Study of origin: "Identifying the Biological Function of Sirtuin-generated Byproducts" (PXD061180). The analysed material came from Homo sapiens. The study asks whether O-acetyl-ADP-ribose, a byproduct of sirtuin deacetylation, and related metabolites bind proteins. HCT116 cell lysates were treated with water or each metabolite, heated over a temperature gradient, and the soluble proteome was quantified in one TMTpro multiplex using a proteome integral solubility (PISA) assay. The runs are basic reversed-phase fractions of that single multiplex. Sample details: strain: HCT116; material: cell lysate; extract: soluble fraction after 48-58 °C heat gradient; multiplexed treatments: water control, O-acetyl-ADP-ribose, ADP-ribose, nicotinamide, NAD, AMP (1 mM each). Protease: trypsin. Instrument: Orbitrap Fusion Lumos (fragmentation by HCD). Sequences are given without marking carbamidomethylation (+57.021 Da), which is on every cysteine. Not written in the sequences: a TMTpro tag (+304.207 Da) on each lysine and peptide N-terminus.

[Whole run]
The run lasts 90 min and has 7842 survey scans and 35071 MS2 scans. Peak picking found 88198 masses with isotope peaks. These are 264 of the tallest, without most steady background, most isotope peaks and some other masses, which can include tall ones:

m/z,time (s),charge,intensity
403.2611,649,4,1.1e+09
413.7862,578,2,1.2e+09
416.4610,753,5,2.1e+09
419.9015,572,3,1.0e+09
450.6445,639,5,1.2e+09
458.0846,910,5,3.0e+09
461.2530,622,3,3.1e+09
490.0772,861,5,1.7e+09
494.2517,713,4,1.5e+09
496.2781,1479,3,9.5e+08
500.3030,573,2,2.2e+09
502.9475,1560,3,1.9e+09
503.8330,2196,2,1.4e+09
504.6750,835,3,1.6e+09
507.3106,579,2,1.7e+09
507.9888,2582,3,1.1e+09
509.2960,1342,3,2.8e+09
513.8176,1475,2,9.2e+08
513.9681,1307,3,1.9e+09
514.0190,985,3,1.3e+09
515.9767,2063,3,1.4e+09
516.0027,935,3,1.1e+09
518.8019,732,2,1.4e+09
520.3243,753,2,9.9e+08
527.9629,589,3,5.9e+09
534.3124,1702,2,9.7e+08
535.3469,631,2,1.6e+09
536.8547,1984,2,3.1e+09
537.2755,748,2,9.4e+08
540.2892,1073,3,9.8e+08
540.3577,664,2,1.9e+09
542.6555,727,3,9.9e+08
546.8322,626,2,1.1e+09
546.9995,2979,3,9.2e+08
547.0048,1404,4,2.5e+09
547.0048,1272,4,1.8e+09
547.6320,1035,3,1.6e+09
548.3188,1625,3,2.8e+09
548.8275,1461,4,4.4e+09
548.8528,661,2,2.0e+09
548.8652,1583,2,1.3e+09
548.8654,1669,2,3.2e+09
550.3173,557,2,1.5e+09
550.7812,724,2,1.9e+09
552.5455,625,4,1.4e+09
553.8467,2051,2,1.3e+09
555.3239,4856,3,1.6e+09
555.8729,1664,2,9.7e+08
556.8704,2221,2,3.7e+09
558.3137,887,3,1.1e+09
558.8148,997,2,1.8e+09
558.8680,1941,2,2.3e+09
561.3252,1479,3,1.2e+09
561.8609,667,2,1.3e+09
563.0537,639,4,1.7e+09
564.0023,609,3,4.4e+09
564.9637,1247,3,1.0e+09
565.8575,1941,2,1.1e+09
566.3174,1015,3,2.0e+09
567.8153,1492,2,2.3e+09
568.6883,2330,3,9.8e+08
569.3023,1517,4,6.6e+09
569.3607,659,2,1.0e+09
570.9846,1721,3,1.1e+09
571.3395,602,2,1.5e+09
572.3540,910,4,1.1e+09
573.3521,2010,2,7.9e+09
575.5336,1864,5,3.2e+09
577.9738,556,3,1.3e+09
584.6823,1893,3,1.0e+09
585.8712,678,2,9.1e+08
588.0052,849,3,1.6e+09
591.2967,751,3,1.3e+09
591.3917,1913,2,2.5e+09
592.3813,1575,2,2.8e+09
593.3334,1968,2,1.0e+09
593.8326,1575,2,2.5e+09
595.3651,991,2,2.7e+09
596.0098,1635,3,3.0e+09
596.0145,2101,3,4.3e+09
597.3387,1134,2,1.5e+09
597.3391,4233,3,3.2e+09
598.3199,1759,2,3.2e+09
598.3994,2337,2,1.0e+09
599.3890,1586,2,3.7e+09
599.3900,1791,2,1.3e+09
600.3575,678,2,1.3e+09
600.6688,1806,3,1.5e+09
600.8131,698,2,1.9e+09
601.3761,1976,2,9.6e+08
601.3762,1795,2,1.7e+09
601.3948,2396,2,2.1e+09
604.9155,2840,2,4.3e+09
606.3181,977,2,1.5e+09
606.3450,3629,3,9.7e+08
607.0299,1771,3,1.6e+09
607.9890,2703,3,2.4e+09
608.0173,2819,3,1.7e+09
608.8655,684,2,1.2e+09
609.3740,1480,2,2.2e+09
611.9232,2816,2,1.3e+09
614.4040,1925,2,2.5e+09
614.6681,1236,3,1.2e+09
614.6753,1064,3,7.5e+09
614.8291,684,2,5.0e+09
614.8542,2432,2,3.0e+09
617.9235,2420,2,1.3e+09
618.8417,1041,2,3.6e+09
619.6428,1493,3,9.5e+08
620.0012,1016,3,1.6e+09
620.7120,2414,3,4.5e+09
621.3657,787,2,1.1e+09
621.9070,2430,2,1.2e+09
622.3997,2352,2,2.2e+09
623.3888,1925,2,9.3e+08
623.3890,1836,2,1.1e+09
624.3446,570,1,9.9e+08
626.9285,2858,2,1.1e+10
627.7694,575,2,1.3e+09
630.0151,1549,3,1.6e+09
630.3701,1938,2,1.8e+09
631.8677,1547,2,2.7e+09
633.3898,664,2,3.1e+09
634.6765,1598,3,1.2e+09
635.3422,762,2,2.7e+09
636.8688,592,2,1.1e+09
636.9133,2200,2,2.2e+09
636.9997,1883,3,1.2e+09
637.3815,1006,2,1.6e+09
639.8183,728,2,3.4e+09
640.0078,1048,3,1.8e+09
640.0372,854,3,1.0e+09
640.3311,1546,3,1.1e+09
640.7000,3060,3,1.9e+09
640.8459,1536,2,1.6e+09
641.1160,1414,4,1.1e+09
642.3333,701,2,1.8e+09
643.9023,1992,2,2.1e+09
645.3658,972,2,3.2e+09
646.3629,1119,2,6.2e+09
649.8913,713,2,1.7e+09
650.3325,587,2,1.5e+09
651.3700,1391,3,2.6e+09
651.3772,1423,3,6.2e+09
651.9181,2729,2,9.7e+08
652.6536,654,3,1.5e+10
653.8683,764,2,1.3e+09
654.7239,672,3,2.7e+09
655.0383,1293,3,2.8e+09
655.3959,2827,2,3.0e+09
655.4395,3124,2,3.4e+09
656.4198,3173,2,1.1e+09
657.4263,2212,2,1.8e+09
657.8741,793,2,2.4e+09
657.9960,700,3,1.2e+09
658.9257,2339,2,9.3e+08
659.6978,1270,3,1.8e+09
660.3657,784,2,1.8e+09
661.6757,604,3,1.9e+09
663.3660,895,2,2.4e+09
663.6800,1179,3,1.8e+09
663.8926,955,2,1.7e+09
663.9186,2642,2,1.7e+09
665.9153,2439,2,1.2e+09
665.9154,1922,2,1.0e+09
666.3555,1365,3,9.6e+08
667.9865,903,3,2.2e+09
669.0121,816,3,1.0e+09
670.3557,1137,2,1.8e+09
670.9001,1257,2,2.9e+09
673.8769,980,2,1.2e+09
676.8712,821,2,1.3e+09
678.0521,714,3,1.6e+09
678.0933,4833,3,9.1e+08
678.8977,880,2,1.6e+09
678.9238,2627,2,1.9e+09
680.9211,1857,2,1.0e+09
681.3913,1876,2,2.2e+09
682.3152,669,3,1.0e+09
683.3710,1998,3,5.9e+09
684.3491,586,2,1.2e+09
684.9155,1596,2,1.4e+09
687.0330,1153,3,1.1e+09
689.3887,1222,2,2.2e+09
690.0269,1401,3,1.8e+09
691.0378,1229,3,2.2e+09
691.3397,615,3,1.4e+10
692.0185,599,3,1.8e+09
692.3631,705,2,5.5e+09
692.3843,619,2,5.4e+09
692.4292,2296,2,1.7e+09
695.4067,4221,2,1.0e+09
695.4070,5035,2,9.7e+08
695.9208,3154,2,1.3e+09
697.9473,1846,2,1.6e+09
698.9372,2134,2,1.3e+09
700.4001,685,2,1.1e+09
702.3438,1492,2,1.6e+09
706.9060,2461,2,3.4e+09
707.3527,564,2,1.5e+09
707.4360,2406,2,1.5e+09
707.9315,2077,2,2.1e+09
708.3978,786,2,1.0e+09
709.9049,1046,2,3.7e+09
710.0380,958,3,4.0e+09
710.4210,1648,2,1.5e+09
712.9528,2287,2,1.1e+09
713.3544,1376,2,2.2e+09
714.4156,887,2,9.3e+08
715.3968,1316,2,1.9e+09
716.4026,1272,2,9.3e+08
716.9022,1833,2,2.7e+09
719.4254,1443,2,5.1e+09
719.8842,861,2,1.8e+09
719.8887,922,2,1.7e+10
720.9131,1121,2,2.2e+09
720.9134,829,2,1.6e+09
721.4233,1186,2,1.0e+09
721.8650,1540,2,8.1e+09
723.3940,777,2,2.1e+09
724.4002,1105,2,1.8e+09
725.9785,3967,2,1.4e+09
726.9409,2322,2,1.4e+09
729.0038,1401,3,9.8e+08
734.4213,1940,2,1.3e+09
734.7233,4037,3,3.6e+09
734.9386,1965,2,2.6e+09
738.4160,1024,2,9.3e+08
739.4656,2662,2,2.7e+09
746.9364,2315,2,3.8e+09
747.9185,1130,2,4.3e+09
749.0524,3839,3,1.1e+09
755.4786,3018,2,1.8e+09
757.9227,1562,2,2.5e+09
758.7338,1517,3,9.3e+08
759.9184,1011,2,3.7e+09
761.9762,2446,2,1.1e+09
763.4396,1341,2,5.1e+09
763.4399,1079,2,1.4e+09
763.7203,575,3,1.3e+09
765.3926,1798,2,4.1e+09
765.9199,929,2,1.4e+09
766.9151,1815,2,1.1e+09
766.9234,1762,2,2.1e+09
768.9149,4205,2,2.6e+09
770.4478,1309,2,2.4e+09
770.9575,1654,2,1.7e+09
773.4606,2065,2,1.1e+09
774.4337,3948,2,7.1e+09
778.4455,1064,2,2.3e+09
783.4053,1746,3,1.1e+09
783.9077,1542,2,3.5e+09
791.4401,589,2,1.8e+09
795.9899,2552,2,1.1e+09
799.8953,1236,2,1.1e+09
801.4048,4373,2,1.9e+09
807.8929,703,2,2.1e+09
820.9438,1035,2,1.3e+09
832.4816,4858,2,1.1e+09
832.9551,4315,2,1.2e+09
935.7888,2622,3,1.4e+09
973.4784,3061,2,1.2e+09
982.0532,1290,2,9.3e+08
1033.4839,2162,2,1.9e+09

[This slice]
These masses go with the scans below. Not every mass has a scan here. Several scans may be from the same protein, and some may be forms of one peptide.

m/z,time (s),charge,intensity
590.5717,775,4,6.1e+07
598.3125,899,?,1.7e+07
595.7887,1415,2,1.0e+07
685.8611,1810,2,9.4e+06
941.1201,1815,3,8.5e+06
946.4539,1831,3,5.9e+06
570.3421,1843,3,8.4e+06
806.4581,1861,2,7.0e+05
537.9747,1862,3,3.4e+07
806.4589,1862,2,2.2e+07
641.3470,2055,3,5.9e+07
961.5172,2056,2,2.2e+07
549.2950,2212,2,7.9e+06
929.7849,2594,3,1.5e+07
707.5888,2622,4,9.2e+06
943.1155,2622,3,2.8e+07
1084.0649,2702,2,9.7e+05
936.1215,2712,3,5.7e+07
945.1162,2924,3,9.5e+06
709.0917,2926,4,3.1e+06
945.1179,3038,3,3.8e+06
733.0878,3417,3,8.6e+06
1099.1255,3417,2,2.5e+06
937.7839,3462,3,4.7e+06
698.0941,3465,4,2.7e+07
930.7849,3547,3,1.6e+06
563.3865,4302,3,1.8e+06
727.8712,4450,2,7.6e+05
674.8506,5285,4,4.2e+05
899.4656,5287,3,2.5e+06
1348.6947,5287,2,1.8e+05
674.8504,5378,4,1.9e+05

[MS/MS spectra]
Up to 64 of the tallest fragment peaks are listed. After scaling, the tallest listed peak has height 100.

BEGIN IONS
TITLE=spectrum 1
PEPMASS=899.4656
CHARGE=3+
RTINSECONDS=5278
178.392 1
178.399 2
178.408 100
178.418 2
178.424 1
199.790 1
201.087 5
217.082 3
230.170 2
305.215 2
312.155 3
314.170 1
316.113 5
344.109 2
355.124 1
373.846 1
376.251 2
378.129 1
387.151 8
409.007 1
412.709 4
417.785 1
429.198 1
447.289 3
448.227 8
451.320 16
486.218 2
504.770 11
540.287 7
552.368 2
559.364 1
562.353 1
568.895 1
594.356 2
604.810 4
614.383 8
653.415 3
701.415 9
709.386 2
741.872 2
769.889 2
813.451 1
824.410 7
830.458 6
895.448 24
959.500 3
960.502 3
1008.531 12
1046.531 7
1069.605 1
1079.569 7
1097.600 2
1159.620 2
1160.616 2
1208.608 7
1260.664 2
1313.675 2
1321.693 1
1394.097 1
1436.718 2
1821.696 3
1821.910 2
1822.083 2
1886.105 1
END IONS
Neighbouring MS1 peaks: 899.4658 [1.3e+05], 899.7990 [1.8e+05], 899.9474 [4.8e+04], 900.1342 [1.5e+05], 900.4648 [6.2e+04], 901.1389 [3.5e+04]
Best hit: AAFDDAIAELDTLSEESYK, firm
Protein: 14-3-3 protein epsilon (YWHAE, P62258)
Peaks accounted for:
- 451.32: y1 +K
- 614.38: y2 +Y
- 701.42: y3 +S
- 830.46: y4 +E
- 959.50: y5 +E
- 1046.53: y6 +S
- 1159.62: y7 +L
- 1260.66: y8 +T
- 376.25: b1 +A
- 447.29: b2 +A
- 594.36: b3 +F
- 709.39: b4 +D
- 824.41: b5 +D
- 895.45: b6 +A
- 1008.53: b7 +I
- 1079.57: b8 +A
- 1208.61: b9 +E
- 1321.69: b10 +L
- 1436.72: b11 +D
- 314.17: internal IAE
- 378.13: internal FDD
- 429.20: internal AELD
- 305.22: whole tag
- 960.50: y5 isotope

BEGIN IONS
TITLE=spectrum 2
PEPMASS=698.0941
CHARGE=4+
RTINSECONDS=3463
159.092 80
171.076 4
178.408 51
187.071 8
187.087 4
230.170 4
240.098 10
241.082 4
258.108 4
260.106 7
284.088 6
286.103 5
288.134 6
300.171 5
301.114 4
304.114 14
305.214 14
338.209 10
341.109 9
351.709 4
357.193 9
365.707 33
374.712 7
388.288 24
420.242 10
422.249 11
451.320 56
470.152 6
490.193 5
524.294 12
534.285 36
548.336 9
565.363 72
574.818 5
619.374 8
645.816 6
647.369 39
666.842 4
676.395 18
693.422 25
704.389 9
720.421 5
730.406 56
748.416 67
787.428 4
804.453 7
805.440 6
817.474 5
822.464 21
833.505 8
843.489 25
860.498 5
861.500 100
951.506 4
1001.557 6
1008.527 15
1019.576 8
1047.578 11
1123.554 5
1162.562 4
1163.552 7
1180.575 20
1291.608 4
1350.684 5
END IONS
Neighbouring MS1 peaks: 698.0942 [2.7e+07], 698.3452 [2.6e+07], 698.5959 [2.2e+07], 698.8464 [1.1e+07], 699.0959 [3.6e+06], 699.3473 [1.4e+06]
Best hit: DNLTLWTSDMQGDGEEQNK, firm
Protein: 14-3-3 protein epsilon (YWHAE, P62258)
Peaks accounted for:
- 451.32: y1 +K
- 565.36: y2 +N
- 693.42: y3 +Q
- 822.46: y4 +E
- 951.51: y5 +E
- 1008.53: y6 +G
- 1123.55: y7 +D
- 1180.58: y8 +G
- 420.24: b1 +D
- 534.29: b2 +N
- 647.37: b3 +L
- 748.42: b4 +T
- 861.50: b5 +L
- 1047.58: b6 +W
- 1350.68: b9 +TSD
- 548.34: y2-NH3
- 676.40: y3-NH3
- 804.45: y4-H2O
- 805.44: y4-NH3
- 1162.56: y8-H2O
- 1163.55: y8-NH3
- 1291.61: y9-NH3
- 645.82: y9-H2O^2+
- 730.41: b4-H2O
- 843.49: b5-H2O
- 619.37: a3
- 720.42: a4
- 833.51: a5
- 187.07: internal GE
- 240.10: internal EQ-H2O
- 258.11: internal EQ
- 260.11: internal MQ
- 286.10: internal TSD-H2O
- 288.13: internal WT
- 300.17: internal LW
- 301.11: internal QGD
- 304.11: internal TSD
- 490.19: internal WTSD
- 159.09: imm W
- 305.21: whole tag

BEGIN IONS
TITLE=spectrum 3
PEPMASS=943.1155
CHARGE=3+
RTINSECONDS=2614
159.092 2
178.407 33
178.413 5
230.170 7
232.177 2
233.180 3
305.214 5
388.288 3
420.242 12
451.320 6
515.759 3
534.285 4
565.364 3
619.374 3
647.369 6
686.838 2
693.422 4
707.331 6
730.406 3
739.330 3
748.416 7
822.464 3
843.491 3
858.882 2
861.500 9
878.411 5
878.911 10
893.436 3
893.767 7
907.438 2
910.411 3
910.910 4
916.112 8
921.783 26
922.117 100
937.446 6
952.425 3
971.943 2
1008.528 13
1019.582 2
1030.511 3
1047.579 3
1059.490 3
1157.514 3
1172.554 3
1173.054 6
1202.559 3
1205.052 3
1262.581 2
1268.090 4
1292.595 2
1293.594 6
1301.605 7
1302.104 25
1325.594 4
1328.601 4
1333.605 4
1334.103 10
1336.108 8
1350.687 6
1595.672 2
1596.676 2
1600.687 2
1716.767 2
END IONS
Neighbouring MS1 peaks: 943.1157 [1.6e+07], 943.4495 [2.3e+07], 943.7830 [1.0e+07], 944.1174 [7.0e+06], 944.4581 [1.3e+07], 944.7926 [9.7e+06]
Against scan 2, this peptide measures about 37.98 Da heavier. Recurring here: scan 2's b4, b5, b6, b9, y1, y2, y3 and y4.
Best hit: DNLTLWTSDM(ox)QGDGEEQNK with a sodium ion in place of a proton (+21.982 Da) (unlocalised), good
Protein: 14-3-3 protein epsilon (YWHAE, P62258)
Peaks accounted for:
- 451.32: y1 +K
- 565.36: y2 +N
- 693.42: y3 +Q
- 822.46: y4 +E
- 1030.51: y6 +GE(na)
- 515.76: y6^2+
- 1202.56: y8 +GD
- 739.33: y10^2+ +M(ox)Q
- 420.24: b1 +D
- 534.29: b2 +N
- 647.37: b3 +L
- 748.42: b4 +T
- 861.50: b5 +L
- 1047.58: b6 +W
- 1350.69: b9 +TSD
- 707.33: y10-CH4SO^2+
- 1716.77: y13-CH4SO
- 730.41: b4-H2O
- 843.49: b5-H2O
- 619.37: a3
- 1019.58: a6
- 921.78: prec-CH4SO^3+
- 937.45: prec-NH3^3+
- 159.09: imm W
- 305.21: whole tag

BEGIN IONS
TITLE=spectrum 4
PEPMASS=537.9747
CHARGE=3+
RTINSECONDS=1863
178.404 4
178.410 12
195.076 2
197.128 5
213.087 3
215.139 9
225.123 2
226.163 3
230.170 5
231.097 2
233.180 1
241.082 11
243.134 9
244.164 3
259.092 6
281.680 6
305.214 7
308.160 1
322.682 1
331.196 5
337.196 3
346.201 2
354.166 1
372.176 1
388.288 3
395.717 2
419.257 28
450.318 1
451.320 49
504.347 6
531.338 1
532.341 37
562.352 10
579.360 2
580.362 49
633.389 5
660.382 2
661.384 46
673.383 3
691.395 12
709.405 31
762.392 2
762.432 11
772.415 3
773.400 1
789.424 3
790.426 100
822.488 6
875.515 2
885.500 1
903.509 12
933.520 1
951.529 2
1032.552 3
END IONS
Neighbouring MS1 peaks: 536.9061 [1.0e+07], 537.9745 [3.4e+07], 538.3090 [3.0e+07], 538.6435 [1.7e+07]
Best hit: NLEELEEK, firm
Protein: Ras GTPase-activating protein-binding protein 2 (G3BP2, Q9UN86)
Peaks accounted for:
- 451.32: y1 +K
- 226.16: y1^2+
- 580.36: y2 +E
- 709.41: y3 +E
- 822.49: y4 +L
- 951.53: y5 +E
- 419.26: b1 +N
- 532.34: b2 +L
- 661.38: b3 +E
- 790.43: b4 +E
- 903.51: b5 +L
- 1032.55: b6 +E
- 562.35: y2-H2O
- 281.68: y2-H2O^2+
- 691.40: y3-H2O
- 346.20: y3-H2O^2+
- 933.52: y5-H2O
- 772.42: b4-H2O
- 773.40: b4-NH3
- 885.50: b5-H2O
- 504.35: a2
- 633.39: a3
- 762.43: a4
- 875.52: a5
- 215.14: internal LE-CO
- 225.12: internal LE-H2O
- 231.10: internal EE-CO
- 241.08: internal EE-H2O
- 243.13: internal LE
- 259.09: internal EE
- 354.17: internal LEE-H2O
- 372.18: internal LEE
- 305.21: whole tag

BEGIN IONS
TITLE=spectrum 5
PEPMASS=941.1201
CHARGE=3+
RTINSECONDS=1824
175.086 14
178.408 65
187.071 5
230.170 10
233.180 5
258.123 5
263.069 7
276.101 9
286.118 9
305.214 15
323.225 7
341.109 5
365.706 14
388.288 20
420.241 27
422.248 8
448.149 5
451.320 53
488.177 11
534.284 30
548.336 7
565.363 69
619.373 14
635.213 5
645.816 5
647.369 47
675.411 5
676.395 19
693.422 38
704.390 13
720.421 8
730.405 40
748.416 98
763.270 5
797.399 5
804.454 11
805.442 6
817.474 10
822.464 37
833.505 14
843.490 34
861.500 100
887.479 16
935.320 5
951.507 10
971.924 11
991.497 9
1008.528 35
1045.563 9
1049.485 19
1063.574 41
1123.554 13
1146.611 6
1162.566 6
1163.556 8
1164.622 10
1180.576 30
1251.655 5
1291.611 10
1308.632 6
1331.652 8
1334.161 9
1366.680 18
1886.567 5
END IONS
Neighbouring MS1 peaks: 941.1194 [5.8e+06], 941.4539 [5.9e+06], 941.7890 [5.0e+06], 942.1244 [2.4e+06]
Compared with scan 3, this peptide measures about 5.99 Da lighter. Shared peaks include that scan's b2, b3, b4, b5, y1, y2, y3 and y4.
Best hit: DNLTLW(ox)TSDM(ox)QGDGEEQNK, good
Protein: 14-3-3 protein epsilon (YWHAE, P62258)
Peaks accounted for:
- 451.32: y1 +K
- 565.36: y2 +N
- 693.42: y3 +Q
- 822.46: y4 +E
- 951.51: y5 +E
- 1008.53: y6 +G
- 1123.55: y7 +D
- 1180.58: y8 +G
- 1308.63: y9 +Q
- 420.24: b1 +D
- 534.28: b2 +N
- 647.37: b3 +L
- 748.42: b4 +T
- 861.50: b5 +L
- 1063.57: b6 +W(ox)
- 1164.62: b7 +T
- 1251.66: b8 +S
- 1366.68: b9 +D
- 548.34: y2-NH3
- 675.41: y3-H2O
- 676.40: y3-NH3
- 804.45: y4-H2O
- 805.44: y4-NH3
- 991.50: y6-NH3
- 1162.57: y8-H2O
- 1163.56: y8-NH3
- 1291.61: y9-NH3
- 645.82: y9-H2O^2+
- 971.92: y14-H2O^2+
- 730.41: b4-H2O
- 843.49: b5-H2O
- 1045.56: b6-H2O
- 1146.61: b7-H2O
- 619.37: a3
- 720.42: a4
- 833.51: a5
- 187.07: internal GE
- 263.07: internal DM(ox)
- 276.10: internal M(ox)Q
- 448.15: internal DM(ox)QG
- 305.21: whole tag

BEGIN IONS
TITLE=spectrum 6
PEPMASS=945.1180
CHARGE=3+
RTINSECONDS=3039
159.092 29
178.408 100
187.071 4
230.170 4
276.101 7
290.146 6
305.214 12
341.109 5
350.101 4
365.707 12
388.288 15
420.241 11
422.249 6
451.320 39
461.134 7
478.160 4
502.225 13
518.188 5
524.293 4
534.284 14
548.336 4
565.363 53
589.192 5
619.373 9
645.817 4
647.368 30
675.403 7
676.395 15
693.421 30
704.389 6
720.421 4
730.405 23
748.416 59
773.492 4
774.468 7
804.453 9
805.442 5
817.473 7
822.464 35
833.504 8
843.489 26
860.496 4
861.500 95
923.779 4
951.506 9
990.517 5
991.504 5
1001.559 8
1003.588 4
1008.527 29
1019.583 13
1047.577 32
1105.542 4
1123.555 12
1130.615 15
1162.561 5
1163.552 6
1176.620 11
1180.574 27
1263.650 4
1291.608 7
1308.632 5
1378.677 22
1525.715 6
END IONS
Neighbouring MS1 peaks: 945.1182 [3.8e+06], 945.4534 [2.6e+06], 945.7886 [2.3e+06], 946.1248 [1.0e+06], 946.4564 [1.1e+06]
Best hit: DNLTLWT(fo)SDM(ox)QGDGEEQNK, tentative; DNLTLWTS(fo)DM(ox)QGDGEEQNK, tentative
Protein: 14-3-3 protein epsilon (YWHAE, P62258)
Peaks accounted for, assuming the first:
- 451.32: y1 +K
- 565.36: y2 +N
- 693.42: y3 +Q
- 822.46: y4 +E
- 951.51: y5 +E
- 1008.53: y6 +G
- 1123.56: y7 +D
- 1180.57: y8 +G
- 1308.63: y9 +Q
- 420.24: b1 +D
- 534.28: b2 +N
- 647.37: b3 +L
- 748.42: b4 +T
- 861.50: b5 +L
- 1047.58: b6 +W
- 1176.62: b7 +T(fo)
- 1263.65: b8 +S
- 1378.68: b9 +D
- 1525.72: b10 +M(ox)
- 548.34: y2-NH3
- 676.40: y3-NH3
- 804.45: y4-H2O
- 805.44: y4-NH3
- 990.52: y6-H2O
- 991.50: y6-NH3
- 1105.54: y7-H2O
- 1162.56: y8-H2O
- 1163.55: y8-NH3
- 1291.61: y9-NH3
- 645.82: y9-H2O^2+
- 730.41: b4-H2O
- 843.49: b5-H2O
- 619.37: a3
- 720.42: a4
- 833.50: a5
- 1019.58: a6
- 187.07: internal GE
- 276.10: internal M(ox)Q
- 350.10: internal SDM(ox)
- 478.16: internal SDM(ox)Q
- 518.19: internal WT(fo)SD
- 159.09: imm W
- 305.21: whole tag

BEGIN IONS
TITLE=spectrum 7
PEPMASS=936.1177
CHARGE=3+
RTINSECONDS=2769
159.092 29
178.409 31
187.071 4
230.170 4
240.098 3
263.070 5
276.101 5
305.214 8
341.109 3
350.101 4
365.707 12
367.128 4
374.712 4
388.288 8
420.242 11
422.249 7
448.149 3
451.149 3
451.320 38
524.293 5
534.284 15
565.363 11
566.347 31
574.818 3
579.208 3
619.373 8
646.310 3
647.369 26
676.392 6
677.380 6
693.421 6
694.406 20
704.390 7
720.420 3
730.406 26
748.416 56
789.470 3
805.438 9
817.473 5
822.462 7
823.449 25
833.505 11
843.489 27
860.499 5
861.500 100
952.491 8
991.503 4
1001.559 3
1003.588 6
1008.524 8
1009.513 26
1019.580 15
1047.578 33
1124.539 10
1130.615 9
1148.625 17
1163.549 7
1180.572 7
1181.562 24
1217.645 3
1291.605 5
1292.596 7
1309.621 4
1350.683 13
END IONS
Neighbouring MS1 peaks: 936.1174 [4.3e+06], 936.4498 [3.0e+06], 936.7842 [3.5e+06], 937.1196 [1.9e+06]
Relative to scan 5, the neutral mass is about 15.01 Da lighter. The peaks in common include that scan's b1, b2, b3, b4, b5 and y1.
Best hit: DNLTLWTSDM(ox)QGDGEEQN(deam)K, firm
Protein: 14-3-3 protein epsilon (YWHAE, P62258)
Peaks accounted for:
- 451.32: y1 +K
- 566.35: y2 +N(deam)
- 694.41: y3 +Q
- 823.45: y4 +E
- 952.49: y5 +E
- 1009.51: y6 +G
- 1124.54: y7 +D
- 1181.56: y8 +G
- 1309.62: y9 +Q
- 420.24: b1 +D
- 534.28: b2 +N
- 647.37: b3 +L
- 748.42: b4 +T
- 861.50: b5 +L
- 1047.58: b6 +W
- 1148.63: b7 +T
- 1350.68: b9 +SD
- 676.39: y3-H2O
- 677.38: y3-NH3
- 805.44: y4-H2O
- 991.50: y6-H2O
- 1163.55: y8-H2O
- 1291.61: y9-H2O
- 1292.60: y9-NH3
- 646.31: y9-H2O^2+
- 730.41: b4-H2O
- 843.49: b5-H2O
- 1130.62: b7-H2O
- 1217.65: b8-H2O
- 619.37: a3
- 720.42: a4
- 833.51: a5
- 1019.58: a6
- 187.07: internal GE
- 263.07: internal DM(ox)
- 276.10: internal M(ox)Q
- 350.10: internal SDM(ox)
- 448.15: internal DM(ox)QG
- 451.15: internal TSDM(ox)
- 159.09: imm W
- 305.21: whole tag

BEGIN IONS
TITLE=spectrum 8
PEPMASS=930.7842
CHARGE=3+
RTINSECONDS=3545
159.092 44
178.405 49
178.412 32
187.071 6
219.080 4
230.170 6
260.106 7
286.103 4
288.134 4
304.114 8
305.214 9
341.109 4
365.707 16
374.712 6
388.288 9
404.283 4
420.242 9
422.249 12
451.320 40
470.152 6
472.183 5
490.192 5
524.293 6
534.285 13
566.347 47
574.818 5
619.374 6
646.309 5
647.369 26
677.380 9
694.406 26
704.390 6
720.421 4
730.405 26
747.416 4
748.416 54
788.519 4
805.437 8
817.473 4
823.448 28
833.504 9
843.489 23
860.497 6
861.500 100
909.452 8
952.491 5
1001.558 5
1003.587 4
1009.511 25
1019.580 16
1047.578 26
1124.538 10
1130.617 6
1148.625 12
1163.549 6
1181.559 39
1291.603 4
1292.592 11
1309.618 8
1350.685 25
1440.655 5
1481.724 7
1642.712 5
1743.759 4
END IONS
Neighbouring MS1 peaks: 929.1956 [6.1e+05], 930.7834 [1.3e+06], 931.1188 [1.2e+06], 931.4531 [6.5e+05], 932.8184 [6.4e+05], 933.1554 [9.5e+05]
Compared with scan 2, the neutral mass is about 0.98 Da heavier. Shared peaks include scan 2's b1, b2, b3, b4, b5, b6, b9 and y1. Moved by the same mass: that scan's y2 to 566.35, y3 to 694.41, y4 to 823.45, y5 to 952.49, y6 to 1009.51.
Best hit: DNLTLWTSDMQGDGEEQN(deam)K, firm
Protein: 14-3-3 protein epsilon (YWHAE, P62258)
Peaks accounted for:
- 451.32: y1 +K
- 566.35: y2 +N(deam)
- 694.41: y3 +Q
- 823.45: y4 +E
- 952.49: y5 +E
- 1009.51: y6 +G
- 1124.54: y7 +D
- 1181.56: y8 +G
- 1309.62: y9 +Q
- 1440.66: y10 +M
- 1642.71: y12 +SD
- 1743.76: y13 +T
- 420.24: b1 +D
- 534.29: b2 +N
- 647.37: b3 +L
- 748.42: b4 +T
- 861.50: b5 +L
- 1047.58: b6 +W
- 1148.63: b7 +T
- 1350.69: b9 +SD
- 1481.72: b10 +M
- 677.38: y3-NH3
- 805.44: y4-H2O
- 1163.55: y8-H2O
- 1291.60: y9-H2O
- 1292.59: y9-NH3
- 646.31: y9-H2O^2+
- 730.41: b4-H2O
- 843.49: b5-H2O
- 1130.62: b7-H2O
- 619.37: a3
- 720.42: a4
- 833.50: a5
- 1019.58: a6
- 187.07: internal GE
- 260.11: internal MQ
- 286.10: internal TSD-H2O
- 288.13: internal WT
- 304.11: internal TSD
- 490.19: internal WTSD
- 159.09: imm W
- 305.21: whole tag

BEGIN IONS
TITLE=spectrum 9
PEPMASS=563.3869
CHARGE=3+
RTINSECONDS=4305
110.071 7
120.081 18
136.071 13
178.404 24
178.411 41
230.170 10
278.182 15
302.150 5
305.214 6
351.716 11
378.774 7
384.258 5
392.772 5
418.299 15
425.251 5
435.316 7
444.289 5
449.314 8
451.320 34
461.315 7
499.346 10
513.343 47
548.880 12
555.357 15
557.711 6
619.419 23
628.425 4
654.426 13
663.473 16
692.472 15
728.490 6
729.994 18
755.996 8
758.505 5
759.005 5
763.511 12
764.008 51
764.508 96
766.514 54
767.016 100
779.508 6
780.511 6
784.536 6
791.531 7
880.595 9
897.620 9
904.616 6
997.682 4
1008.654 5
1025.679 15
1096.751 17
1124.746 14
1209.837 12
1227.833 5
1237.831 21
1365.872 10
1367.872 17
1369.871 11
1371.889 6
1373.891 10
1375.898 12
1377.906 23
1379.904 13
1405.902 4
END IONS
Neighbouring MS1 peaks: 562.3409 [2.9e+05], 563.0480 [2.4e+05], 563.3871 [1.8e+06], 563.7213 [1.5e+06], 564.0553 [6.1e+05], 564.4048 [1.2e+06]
Best hit: RPLLLQVLK, firm
Protein: Telomere length regulation protein TEL2 homolog (TELO2, Q9Y4R8)
Peaks accounted for:
- 451.32: y1 +K
- 663.47: y3 +VL
- 791.53: y4 +Q
- 904.62: y5 +L
- 1227.83: y8 +PLL
- 461.32: b1 +R
- 784.54: b4 +PLL
- 392.77: b4^2+
- 897.62: b5 +L
- 449.31: b5^2+
- 1025.68: b6 +Q
- 513.34: b6^2+
- 1124.75: b7 +V
- 1237.83: b8 +L
- 619.42: b8^2+
- 654.43: b3-NH3
- 384.26: b4-NH3^2+
- 880.60: b5-NH3
- 1008.65: b6-NH3
- 997.68: a6
- 1096.75: a7
- 1209.84: a8
- 557.71: prec-NH3^3+
- 305.21: whole tag

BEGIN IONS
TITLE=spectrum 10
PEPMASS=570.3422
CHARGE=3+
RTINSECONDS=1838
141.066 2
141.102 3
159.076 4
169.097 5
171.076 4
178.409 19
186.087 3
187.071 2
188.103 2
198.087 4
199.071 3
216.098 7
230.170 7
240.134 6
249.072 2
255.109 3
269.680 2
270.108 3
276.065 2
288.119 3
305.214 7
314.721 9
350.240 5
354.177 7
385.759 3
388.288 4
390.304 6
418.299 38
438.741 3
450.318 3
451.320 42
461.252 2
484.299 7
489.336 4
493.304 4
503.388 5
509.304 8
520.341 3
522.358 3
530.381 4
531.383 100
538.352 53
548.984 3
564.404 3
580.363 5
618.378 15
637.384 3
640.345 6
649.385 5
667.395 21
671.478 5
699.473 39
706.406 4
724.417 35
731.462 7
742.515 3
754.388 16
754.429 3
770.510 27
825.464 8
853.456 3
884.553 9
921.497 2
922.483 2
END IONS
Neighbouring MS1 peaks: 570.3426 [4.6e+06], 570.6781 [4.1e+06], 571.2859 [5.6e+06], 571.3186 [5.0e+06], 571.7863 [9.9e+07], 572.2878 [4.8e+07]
Best hit: LIPAANTGESK, firm
Protein: 14-3-3 protein epsilon (YWHAE, P62258)
Peaks accounted for:
- 451.32: y1 +K
- 538.35: y2 +S
- 269.68: y2^2+
- 667.40: y3 +E
- 724.42: y4 +G
- 825.46: y5 +T
- 418.30: b1 +L
- 531.38: b2 +I
- 699.47: b4 +PA
- 770.51: b5 +A
- 884.55: b6 +N
- 520.34: y2-H2O
- 649.39: y3-H2O
- 706.41: y4-H2O
- 921.50: y6-H2O
- 922.48: y6-NH3
- 461.25: y6-H2O^2+
- 390.30: a1
- 503.39: a2
- 671.48: a4
- 742.52: a5
- 141.07: internal TG-H2O
- 141.10: internal PA-CO
- 159.08: internal TG
- 169.10: internal PA
- 186.09: internal AN
- 187.07: internal GE
- 188.10: internal NT-CO
- 198.09: internal NT-H2O
- 216.10: internal NT
- 240.13: internal PAA
- 270.11: internal TGE-H2O
- 288.12: internal TGE
- 354.18: internal PAAN
- 305.21: whole tag

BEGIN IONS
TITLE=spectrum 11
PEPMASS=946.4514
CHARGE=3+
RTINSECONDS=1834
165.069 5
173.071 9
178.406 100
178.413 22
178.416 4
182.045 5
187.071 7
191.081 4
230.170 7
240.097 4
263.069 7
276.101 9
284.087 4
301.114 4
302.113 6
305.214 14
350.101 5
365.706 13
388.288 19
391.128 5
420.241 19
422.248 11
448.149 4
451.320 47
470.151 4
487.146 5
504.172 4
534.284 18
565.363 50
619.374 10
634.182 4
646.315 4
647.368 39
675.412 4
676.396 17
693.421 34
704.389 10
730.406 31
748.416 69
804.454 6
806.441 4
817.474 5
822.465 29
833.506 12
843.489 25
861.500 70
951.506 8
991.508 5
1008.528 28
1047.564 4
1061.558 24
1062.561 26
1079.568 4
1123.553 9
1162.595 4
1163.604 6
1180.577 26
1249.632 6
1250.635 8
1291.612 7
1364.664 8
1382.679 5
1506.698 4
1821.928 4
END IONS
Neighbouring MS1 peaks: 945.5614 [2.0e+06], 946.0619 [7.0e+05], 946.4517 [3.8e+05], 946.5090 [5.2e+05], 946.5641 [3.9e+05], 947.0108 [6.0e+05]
Compared with scan 5, this peptide measures about 15.99 Da heavier. Shared peaks include that scan's y1, y2, y3, y4, y5, y6, y7 and y8. Shifted by that mass: that scan's b6 to 1079.57, b9 to 1382.68.
Best hit: DNLTLW(diox)TSDM(ox)QGDGEEQNK, good
Protein: 14-3-3 protein epsilon (YWHAE, P62258)
Peaks accounted for:
- 451.32: y1 +K
- 565.36: y2 +N
- 693.42: y3 +Q
- 822.47: y4 +E
- 951.51: y5 +E
- 1008.53: y6 +G
- 1123.55: y7 +D
- 1180.58: y8 +G
- 420.24: b1 +D
- 534.28: b2 +N
- 647.37: b3 +L
- 748.42: b4 +T
- 861.50: b5 +L
- 1079.57: b6 +W(diox)
- 1382.68: b9 +TSD
- 675.41: y3-H2O
- 676.40: y3-NH3
- 804.45: y4-H2O
- 991.51: y6-NH3
- 1291.61: y9-NH3
- 1506.70: y11-CH4SO
- 730.41: b4-H2O
- 843.49: b5-H2O
- 1061.56: b6-H2O
- 1249.63: b8-H2O
- 1364.66: b9-H2O
- 619.37: a3
- 833.51: a5
- 187.07: internal GE
- 263.07: internal DM(ox)
- 276.10: internal M(ox)Q
- 301.11: internal QGD
- 350.10: internal SDM(ox)
- 391.13: internal DM(ox)Q
- 448.15: internal DM(ox)QG
- 305.21: whole tag
- 1062.56: b6-H2O isotope
- 1250.64: b8-H2O isotope

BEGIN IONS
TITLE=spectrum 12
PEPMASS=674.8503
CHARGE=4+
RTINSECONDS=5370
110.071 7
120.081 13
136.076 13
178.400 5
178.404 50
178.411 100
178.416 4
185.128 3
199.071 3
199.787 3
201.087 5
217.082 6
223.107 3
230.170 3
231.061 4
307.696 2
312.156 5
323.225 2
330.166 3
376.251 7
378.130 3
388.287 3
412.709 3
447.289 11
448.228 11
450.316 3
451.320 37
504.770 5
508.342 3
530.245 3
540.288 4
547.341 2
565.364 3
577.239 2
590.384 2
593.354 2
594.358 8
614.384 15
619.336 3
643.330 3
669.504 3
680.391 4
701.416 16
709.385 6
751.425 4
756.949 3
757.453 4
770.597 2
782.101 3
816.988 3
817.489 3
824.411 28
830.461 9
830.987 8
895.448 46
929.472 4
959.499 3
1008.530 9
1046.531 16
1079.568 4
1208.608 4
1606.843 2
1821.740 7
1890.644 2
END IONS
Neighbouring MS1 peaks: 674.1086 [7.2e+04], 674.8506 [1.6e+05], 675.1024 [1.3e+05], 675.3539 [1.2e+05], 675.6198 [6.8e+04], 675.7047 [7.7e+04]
The same neutral mass as scan 1, in a different charge state, but 2 min later. The peaks in common include scan 1's b8, b9, y1, y2, y3, y4, y5 and y6.
Best hit: AAFDDAIAELDTLSEESYK, firm
Protein: 14-3-3 protein epsilon (YWHAE, P62258)
Peaks accounted for:
- 451.32: y1 +K
- 614.38: y2 +Y
- 307.70: y2^2+
- 701.42: y3 +S
- 830.46: y4 +E
- 959.50: y5 +E
- 1046.53: y6 +S
- 376.25: b1 +A
- 447.29: b2 +A
- 594.36: b3 +F
- 709.39: b4 +D
- 824.41: b5 +D
- 895.45: b6 +A
- 1008.53: b7 +I
- 1079.57: b8 +A
- 1208.61: b9 +E
- 185.13: internal AI
- 199.07: internal DT-H2O
- 201.09: internal AE
- 217.08: internal DT
- 231.06: internal DD
- 312.16: internal LDT-H2O
- 330.17: internal LDT
- 378.13: internal FDD
- 120.08: imm F
- 136.08: imm Y

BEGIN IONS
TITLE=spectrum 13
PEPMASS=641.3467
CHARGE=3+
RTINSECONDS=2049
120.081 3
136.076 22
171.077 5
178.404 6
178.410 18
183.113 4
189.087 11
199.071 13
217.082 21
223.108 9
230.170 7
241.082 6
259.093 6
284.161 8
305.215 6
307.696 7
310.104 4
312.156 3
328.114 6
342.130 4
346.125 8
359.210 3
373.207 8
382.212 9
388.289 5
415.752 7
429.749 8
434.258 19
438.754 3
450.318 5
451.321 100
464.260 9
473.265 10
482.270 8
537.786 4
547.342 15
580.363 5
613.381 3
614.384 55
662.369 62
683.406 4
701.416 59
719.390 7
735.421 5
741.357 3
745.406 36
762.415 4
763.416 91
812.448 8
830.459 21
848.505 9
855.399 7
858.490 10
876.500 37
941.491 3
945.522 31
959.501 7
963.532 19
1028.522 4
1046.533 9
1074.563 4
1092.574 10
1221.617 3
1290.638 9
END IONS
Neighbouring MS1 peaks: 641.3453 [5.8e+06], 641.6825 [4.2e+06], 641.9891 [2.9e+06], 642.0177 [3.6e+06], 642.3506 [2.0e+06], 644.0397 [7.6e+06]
Against scan 12, the neutral mass is about 774.35 Da lighter. Shared peaks include scan 12's y1, y2, y2^2+, y3, y4, y5 and y6. Shifted by that mass: scan 12's b9 to 434.26 (b1 here).
Best hit: ELDTLSEESYK, firm
Protein: 14-3-3 protein epsilon (YWHAE, P62258) (or a close relative)
Peaks accounted for:
- 451.32: y1 +K
- 614.38: y2 +Y
- 307.70: y2^2+
- 701.42: y3 +S
- 830.46: y4 +E
- 959.50: y5 +E
- 1046.53: y6 +S
- 434.26: b1 +E
- 547.34: b2 +L
- 662.37: b3 +D
- 763.42: b4 +T
- 876.50: b5 +L
- 963.53: b6 +S
- 1092.57: b7 +E
- 1221.62: b8 +E
- 683.41: y3-H2O
- 812.45: y4-H2O
- 941.49: y5-H2O
- 1028.52: y6-H2O
- 745.41: b4-H2O
- 858.49: b5-H2O
- 945.52: b6-H2O
- 1074.56: b7-H2O
- 1290.64: b9-H2O
- 735.42: a4
- 848.51: a5
- 189.09: internal DT-CO
- 199.07: internal DT-H2O
- 217.08: internal DT
- 241.08: internal EE-H2O
- 259.09: internal EE
- 328.11: internal SEE-H2O
- 346.13: internal SEE
- 136.08: imm Y
- 305.22: whole tag

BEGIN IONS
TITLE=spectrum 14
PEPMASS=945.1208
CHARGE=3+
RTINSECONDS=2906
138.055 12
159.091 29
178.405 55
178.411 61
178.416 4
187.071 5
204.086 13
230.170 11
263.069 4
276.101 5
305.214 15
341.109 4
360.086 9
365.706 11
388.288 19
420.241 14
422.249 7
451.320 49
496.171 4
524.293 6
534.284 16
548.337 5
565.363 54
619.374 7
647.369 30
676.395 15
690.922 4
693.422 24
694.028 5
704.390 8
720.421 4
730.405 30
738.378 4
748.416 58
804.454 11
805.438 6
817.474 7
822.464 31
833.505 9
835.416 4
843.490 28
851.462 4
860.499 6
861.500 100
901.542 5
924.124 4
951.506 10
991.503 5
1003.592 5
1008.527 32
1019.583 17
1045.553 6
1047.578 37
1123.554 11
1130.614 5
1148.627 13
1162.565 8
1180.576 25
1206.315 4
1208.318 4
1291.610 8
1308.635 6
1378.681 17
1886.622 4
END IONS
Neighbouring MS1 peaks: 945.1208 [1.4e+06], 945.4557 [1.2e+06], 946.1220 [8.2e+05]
Compared with scan 5, the neutral mass is about 12.00 Da heavier. The peaks in common include scan 5's y2, y3, y4, y5, y6, y7, y8 and y9. Shifted by that mass: that scan's b9 to 1378.68.
Best hit: DNLTLWTS(fo)DM(ox)QGDGEEQNK, good
Protein: 14-3-3 protein epsilon (YWHAE, P62258)
Peaks accounted for:
- 451.32: y1 +K
- 565.36: y2 +N
- 693.42: y3 +Q
- 822.46: y4 +E
- 951.51: y5 +E
- 1008.53: y6 +G
- 1123.55: y7 +D
- 1180.58: y8 +G
- 1308.64: y9 +Q
- 420.24: b1 +D
- 534.28: b2 +N
- 647.37: b3 +L
- 748.42: b4 +T
- 861.50: b5 +L
- 1047.58: b6 +W
- 1148.63: b7 +T
- 1378.68: b9 +S(fo)D
- 548.34: y2-NH3
- 676.40: y3-NH3
- 804.45: y4-H2O
- 805.44: y4-NH3
- 991.50: y6-NH3
- 1162.57: y8-H2O
- 1291.61: y9-NH3
- 730.41: b4-H2O
- 843.49: b5-H2O
- 1130.61: b7-H2O
- 619.37: a3
- 720.42: a4
- 833.51: a5
- 1019.58: a6
- 187.07: internal GE
- 263.07: internal DM(ox)
- 276.10: internal M(ox)Q
- 159.09: imm W
- 305.21: whole tag

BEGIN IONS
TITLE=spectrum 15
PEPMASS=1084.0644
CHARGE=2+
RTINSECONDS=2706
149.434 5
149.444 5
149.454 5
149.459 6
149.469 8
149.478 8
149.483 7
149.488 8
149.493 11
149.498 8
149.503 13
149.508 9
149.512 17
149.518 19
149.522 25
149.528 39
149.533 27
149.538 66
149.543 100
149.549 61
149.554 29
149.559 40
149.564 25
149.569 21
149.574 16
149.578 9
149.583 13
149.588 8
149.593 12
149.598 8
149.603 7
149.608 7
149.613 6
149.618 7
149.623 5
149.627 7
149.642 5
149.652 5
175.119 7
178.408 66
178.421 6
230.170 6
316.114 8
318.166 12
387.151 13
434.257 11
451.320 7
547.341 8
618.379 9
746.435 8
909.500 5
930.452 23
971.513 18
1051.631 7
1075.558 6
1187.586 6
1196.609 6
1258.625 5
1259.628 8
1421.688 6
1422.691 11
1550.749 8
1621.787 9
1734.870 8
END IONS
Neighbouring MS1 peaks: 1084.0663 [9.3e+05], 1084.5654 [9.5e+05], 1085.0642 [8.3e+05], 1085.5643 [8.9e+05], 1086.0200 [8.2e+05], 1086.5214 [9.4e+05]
Best hit: ELAQYASEPSEQELLR, good
Protein: NADPH--cytochrome P450 reductase (POR, P16435)
Peaks accounted for:
- 175.12: y1 +R
- 971.51: y8
- 1187.59: y10 +SE
- 1258.63: y11 +A
- 1421.69: y12 +Y
- 434.26: b1 +E
- 547.34: b2 +L
- 618.38: b3 +A
- 746.44: b4 +Q
- 909.50: b5 +Y
- 1196.61: b8 +ASE
- 1075.56: prec-NH3^2+
- 1259.63: y11 isotope

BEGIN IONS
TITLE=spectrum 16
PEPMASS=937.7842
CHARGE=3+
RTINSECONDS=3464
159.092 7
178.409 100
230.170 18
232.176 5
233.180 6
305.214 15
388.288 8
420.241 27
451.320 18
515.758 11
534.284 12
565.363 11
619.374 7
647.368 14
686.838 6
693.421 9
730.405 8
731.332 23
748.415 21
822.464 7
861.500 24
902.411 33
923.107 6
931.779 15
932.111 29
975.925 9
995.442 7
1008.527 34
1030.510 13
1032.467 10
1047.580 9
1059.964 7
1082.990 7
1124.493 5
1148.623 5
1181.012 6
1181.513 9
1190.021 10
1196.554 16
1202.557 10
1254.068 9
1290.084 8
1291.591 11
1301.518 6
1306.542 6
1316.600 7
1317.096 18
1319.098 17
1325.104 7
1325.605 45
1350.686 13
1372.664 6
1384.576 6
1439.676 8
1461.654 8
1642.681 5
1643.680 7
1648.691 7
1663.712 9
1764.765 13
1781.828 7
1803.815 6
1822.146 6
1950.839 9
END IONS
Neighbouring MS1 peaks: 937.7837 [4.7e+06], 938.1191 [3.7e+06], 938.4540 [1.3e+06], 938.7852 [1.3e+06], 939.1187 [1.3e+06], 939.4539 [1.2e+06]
Against scan 3, the neutral mass is about 15.99 Da lighter. Recurring here: that scan's b5, b6, b9, y1, y2, y3, y4 and y8. Moved by the same mass, divided by the ion's charge: scan 3's y10^2+ to 731.33.
Best hit: DNLTLWTSDMQGDGEEQNK with a sodium ion in place of a proton (+21.982 Da) (unlocalised), good
Protein: 14-3-3 protein epsilon (YWHAE, P62258)
Peaks accounted for:
- 451.32: y1 +K
- 565.36: y2 +N
- 693.42: y3 +Q
- 822.46: y4 +E
- 1008.53: y6 +GE
- 1202.56: y8 +GD(na)
- 1461.65: y10 +MQ
- 731.33: y10^2+
- 1663.71: y12 +SD
- 1764.77: y13 +T
- 1950.84: y14 +W
- 975.93: y14^2+
- 1032.47: y15^2+ +L
- 1082.99: y16^2+ +T
- 1196.55: y18^2+ +NL
- 420.24: b1 +D
- 534.28: b2 +N
- 647.37: b3 +L
- 748.42: b4 +T
- 861.50: b5 +L
- 1047.58: b6 +W
- 1148.62: b7 +T
- 1350.69: b9 +SD
- 1803.82: b13
- 730.41: b4-H2O
- 619.37: a3
- 931.78: prec-H2O^3+
- 932.11: prec-NH3^3+
- 159.09: imm W
- 305.21: whole tag

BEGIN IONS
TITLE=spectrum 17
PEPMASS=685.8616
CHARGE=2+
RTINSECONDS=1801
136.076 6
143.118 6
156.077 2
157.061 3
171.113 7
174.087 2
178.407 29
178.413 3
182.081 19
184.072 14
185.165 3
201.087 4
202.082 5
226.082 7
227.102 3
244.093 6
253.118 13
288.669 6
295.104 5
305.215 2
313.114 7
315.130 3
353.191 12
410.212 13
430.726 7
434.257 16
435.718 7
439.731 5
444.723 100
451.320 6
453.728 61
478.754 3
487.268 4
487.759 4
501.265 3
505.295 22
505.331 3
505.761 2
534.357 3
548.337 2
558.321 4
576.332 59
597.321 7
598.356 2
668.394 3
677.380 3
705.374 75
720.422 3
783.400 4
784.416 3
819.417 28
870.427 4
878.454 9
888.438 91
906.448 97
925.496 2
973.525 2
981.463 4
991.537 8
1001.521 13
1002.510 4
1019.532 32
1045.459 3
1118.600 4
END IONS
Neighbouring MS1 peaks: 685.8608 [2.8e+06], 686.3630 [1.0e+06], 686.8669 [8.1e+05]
Best hit: EAAENSLVAY, firm
Protein: 14-3-3 protein epsilon (YWHAE, P62258)
Peaks accounted for:
- 182.08: y1 +Y
- 253.12: y2 +A
- 434.26: b1 +E
- 505.30: b2 +A
- 576.33: b3 +A
- 705.37: b4 +E
- 819.42: b5 +N
- 906.45: b6 +S
- 1019.53: b7 +L
- 1118.60: b8 +V
- 558.32: b3-H2O
- 888.44: b6-H2O
- 1001.52: b7-H2O
- 1002.51: b7-NH3
- 548.34: a3
- 677.38: a4
- 878.45: a6
- 991.54: a7
- 143.12: internal VA-CO
- 171.11: internal VA
- 174.09: internal NS-CO
- 184.07: internal NS-H2O
- 201.09: internal AE
- 202.08: internal NS
- 226.08: internal EN-H2O
- 244.09: internal EN
- 315.13: internal AEN
- 136.08: imm Y
- 305.22: whole tag

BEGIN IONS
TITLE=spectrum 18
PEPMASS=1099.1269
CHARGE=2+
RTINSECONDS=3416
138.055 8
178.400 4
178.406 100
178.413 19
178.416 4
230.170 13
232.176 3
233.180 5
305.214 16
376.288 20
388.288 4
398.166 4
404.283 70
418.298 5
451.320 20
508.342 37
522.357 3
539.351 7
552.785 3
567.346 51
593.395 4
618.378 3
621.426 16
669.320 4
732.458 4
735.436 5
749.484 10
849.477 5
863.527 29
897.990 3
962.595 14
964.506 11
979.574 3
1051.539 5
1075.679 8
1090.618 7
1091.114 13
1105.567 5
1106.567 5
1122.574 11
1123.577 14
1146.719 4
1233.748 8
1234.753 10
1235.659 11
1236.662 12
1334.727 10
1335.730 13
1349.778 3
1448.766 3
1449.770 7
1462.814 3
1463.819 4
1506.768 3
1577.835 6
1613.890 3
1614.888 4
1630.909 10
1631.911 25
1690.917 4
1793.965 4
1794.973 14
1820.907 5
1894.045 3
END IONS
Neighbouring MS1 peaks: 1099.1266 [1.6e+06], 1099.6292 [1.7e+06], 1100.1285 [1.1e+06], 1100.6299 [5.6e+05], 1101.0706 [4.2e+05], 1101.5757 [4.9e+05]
Best hit: VYPANDSALVNQLGK, firm
Protein: NADPH--cytochrome P450 reductase (POR, P16435)
Peaks accounted for:
- 451.32: y1 +K
- 508.34: y2 +G
- 621.43: y3 +L
- 749.48: y4 +Q
- 863.53: y5 +N
- 962.60: y6 +V
- 1075.68: y7 +L
- 1146.72: y8 +A
- 1233.75: y9 +S
- 1462.81: y11 +ND
- 1630.91: y13 +PA
- 1793.97: y14 +Y
- 404.28: b1 +V
- 567.35: b2 +Y
- 735.44: b4 +PA
- 849.48: b5 +N
- 964.51: b6 +D
- 1051.54: b7 +S
- 1122.57: b8 +A
- 1235.66: b9 +L
- 1334.73: b10 +V
- 1448.77: b11 +N
- 732.46: y4-NH3
- 1613.89: y13-NH3
- 376.29: a1
- 539.35: a2
- 1090.62: prec-NH3^2+
- 398.17: internal PAND
- 305.21: whole tag
- 1091.11: prec-NH3^2+ isotope
- 1123.58: b8 isotope
- 1234.75: y9 isotope
- 1236.66: b9 isotope
- 1335.73: b10 isotope
- 1463.82: y11 isotope
- 1614.89: y13-NH3 isotope

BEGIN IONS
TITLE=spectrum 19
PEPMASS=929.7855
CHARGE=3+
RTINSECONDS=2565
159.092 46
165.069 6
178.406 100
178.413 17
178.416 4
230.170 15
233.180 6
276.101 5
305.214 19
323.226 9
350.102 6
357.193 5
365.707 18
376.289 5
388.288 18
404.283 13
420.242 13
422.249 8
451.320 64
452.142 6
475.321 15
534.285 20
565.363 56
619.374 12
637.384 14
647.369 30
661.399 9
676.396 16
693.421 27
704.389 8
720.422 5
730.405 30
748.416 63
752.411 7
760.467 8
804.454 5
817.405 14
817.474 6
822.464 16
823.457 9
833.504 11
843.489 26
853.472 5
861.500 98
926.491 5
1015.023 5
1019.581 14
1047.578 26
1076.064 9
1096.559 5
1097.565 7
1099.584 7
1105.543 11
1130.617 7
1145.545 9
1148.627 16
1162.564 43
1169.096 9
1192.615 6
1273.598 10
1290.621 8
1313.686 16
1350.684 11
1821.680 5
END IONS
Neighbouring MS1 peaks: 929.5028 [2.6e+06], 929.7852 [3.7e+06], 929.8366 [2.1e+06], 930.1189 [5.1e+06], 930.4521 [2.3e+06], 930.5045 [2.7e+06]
Compared with scan 5, the neutral mass is about 34.00 Da lighter. Shared peaks include scan 5's b2, b3, b4, b5, y1, y2, y3 and y4.
Best hit: DNLTLWTSDM(ox)QGD(-h2o)GEEQNK, tentative; DNLTLWTSDM(ox)QGDGE(-h2o)EQNK, speculative
Protein: 14-3-3 protein epsilon (YWHAE, P62258)
Peaks accounted for, assuming the first:
- 451.32: y1 +K
- 565.36: y2 +N
- 693.42: y3 +Q
- 822.46: y4 +E
- 1105.54: y7 +D(-h2o)GE
- 1162.56: y8 +G
- 1290.62: y9 +Q
- 420.24: b1 +D
- 534.29: b2 +N
- 647.37: b3 +L
- 748.42: b4 +T
- 861.50: b5 +L
- 1047.58: b6 +W
- 1148.63: b7 +T
- 1350.68: b9 +SD
- 676.40: y3-NH3
- 804.45: y4-H2O
- 1145.55: y8-NH3
- 1273.60: y9-NH3
- 730.41: b4-H2O
- 843.49: b5-H2O
- 1130.62: b7-H2O
- 619.37: a3
- 720.42: a4
- 833.50: a5
- 1019.58: a6
- 276.10: internal M(ox)Q
- 350.10: internal SDM(ox)
- 159.09: imm W
- 305.21: whole tag

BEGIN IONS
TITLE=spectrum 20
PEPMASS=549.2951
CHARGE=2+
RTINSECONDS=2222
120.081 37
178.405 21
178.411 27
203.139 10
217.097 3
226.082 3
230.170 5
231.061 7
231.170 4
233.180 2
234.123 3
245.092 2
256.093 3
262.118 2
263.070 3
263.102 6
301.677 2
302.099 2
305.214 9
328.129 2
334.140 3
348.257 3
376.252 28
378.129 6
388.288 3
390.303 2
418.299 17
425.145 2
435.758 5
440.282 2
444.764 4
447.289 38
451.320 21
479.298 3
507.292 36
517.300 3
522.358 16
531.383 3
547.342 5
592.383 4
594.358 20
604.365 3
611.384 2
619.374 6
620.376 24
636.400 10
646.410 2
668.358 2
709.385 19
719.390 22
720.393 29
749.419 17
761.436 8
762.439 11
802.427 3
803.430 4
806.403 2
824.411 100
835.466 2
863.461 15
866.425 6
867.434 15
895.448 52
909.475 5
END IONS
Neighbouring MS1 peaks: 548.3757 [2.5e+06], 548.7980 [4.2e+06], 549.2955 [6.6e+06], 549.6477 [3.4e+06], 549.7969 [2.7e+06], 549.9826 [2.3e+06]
Relative to scan 12, this peptide measures about 1598.80 Da lighter. The peaks in common include scan 12's b1, b2, b3, b4, b5 and b6.
Best hit: AAFDDAIA, firm
Protein: 14-3-3 protein epsilon (YWHAE, P62258)
Peaks accounted for:
- 203.14: y2 +IA
- 376.25: b1 +A
- 447.29: b2 +A
- 594.36: b3 +F
- 709.39: b4 +D
- 824.41: b5 +D
- 895.45: b6 +A
- 806.40: b5-H2O
- 348.26: a1
- 231.06: internal DD
- 263.10: internal FD
- 302.10: internal DDA
- 334.14: internal AFD
- 378.13: internal FDD
- 120.08: imm F
- 305.21: whole tag

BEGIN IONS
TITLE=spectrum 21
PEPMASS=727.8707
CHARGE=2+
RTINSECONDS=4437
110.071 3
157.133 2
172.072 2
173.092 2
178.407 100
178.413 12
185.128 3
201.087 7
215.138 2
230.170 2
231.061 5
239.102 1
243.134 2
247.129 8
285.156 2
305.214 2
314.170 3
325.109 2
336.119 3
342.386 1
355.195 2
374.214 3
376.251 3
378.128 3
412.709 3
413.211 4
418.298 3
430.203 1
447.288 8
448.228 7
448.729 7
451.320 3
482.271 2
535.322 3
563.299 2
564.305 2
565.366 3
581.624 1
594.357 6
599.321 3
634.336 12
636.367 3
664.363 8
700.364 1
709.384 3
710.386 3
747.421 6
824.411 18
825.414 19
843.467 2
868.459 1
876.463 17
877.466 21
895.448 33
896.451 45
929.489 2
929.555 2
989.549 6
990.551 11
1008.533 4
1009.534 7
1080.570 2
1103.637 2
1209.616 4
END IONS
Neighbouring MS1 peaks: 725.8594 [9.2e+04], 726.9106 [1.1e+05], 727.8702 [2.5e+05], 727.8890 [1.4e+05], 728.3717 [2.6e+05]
Compared with scan 20, this peptide measures about 357.15 Da heavier. Recurring here: that scan's b1, b2, b3, b4, b5 and b6.
Best hit: AAFDDAIAELD, firm
Protein: 14-3-3 protein epsilon (YWHAE, P62258)
Peaks accounted for:
- 247.13: y2 +LD
- 376.25: b1 +A
- 447.29: b2 +A
- 594.36: b3 +F
- 709.38: b4 +D
- 824.41: b5 +D
- 895.45: b6 +A
- 1008.53: b7 +I
- 305.21: whole tag
- 825.41: b5 isotope

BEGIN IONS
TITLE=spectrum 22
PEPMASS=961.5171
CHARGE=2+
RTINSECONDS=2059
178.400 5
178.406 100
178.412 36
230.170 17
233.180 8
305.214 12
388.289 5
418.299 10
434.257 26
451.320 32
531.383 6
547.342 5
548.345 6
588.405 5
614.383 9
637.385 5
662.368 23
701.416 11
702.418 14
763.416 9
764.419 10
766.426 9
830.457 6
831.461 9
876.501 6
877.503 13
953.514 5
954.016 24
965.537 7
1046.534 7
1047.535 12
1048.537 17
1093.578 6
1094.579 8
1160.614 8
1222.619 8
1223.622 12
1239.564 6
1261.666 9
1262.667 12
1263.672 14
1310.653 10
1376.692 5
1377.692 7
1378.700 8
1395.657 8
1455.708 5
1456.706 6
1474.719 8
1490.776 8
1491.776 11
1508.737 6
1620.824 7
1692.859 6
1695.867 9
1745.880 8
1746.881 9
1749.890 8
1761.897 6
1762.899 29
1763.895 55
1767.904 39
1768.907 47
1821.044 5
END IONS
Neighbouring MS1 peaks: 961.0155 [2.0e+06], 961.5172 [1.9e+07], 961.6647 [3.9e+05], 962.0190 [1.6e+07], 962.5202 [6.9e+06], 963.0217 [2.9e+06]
Same neutral mass as scan 13, at another charge and at about the same time. Shared peaks include that scan's b3, b4, b5, y1, y2, y3, y4 and y6.
Best hit: ELDTLSEESYK, firm
Protein: 14-3-3 protein epsilon (YWHAE, P62258) (or a close relative)
Peaks accounted for:
- 451.32: y1 +K
- 614.38: y2 +Y
- 701.42: y3 +S
- 830.46: y4 +E
- 1046.53: y6 +SE
- 434.26: b1 +E
- 547.34: b2 +L
- 662.37: b3 +D
- 763.42: b4 +T
- 876.50: b5 +L
- 305.21: whole tag

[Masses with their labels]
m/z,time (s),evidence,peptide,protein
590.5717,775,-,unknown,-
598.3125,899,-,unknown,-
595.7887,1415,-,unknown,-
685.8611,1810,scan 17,EAAENSLVAY,YWHAE
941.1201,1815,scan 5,DNLTLW(ox)TSDM(ox)QGDGEEQNK,YWHAE
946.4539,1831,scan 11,DNLTLW(diox)TSDM(ox)QGDGEEQNK,YWHAE
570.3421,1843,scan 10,LIPAANTGESK,YWHAE
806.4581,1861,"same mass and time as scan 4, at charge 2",NLEELEEK,G3BP2
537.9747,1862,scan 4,NLEELEEK,G3BP2
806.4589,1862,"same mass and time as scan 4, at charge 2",NLEELEEK,G3BP2
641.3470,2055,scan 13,ELDTLSEESYK,YWHAE (or a close relative)
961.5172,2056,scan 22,ELDTLSEESYK,YWHAE (or a close relative)
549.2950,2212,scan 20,AAFDDAIA,YWHAE
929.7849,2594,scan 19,DNLTLWTSDM(ox)QGD(-h2o)GEEQNK (site uncertain),YWHAE
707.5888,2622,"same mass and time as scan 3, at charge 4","DNLTLWTSDM(ox)QGDGEEQNK and a sodium ion in place of a proton (+21.982 Da), position not fixed by the fragments",YWHAE
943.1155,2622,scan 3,DNLTLWTSDM(ox)QGDGEEQNK with a sodium ion in place of a proton (+21.982 Da); the site is not settled,YWHAE
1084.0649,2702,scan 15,ELAQYASEPSEQELLR,POR
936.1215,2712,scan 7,DNLTLWTSDM(ox)QGDGEEQN(deam)K,YWHAE
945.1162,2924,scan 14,DNLTLWTS(fo)DM(ox)QGDGEEQNK,YWHAE
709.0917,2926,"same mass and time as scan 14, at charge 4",DNLTLWTS(fo)DM(ox)QGDGEEQNK,YWHAE
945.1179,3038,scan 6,DNLTLWT(fo)SDM(ox)QGDGEEQNK (site uncertain),YWHAE
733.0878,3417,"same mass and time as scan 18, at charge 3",VYPANDSALVNQLGK,POR
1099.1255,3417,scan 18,VYPANDSALVNQLGK,POR
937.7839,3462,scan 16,"DNLTLWTSDMQGDGEEQNK plus a sodium ion in place of a proton (+21.982 Da), site not determined",YWHAE
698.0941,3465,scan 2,DNLTLWTSDMQGDGEEQNK,YWHAE
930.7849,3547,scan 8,DNLTLWTSDMQGDGEEQN(deam)K,YWHAE
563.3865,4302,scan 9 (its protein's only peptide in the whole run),RPLLLQVLK,TELO2 (rests on one peptide)
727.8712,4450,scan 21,AAFDDAIAELD,YWHAE
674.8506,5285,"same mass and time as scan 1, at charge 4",AAFDDAIAELDTLSEESYK,YWHAE
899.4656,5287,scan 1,AAFDDAIAELDTLSEESYK,YWHAE
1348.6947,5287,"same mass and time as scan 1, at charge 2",AAFDDAIAELDTLSEESYK,YWHAE
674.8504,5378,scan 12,AAFDDAIAELDTLSEESYK,YWHAE

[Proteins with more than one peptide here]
- Scans 1, 2, 3, 5, 6, 7, 8, 10, 11, 12, 13, 14, 16, 17, 19, 20, 21 and 22: 7 peptides of 14-3-3 protein epsilon (YWHAE, P62258). These scans cover residues 108-118, 143-152, 197-215 and 226-244 of its 255 residues. 1 of the peptides could also come from a close relative.
- Scans 15 and 18: 2 peptides of NADPH--cytochrome P450 reductase (POR, P16435). These scans cover residues 322-336 and 388-403 of its 677 residues.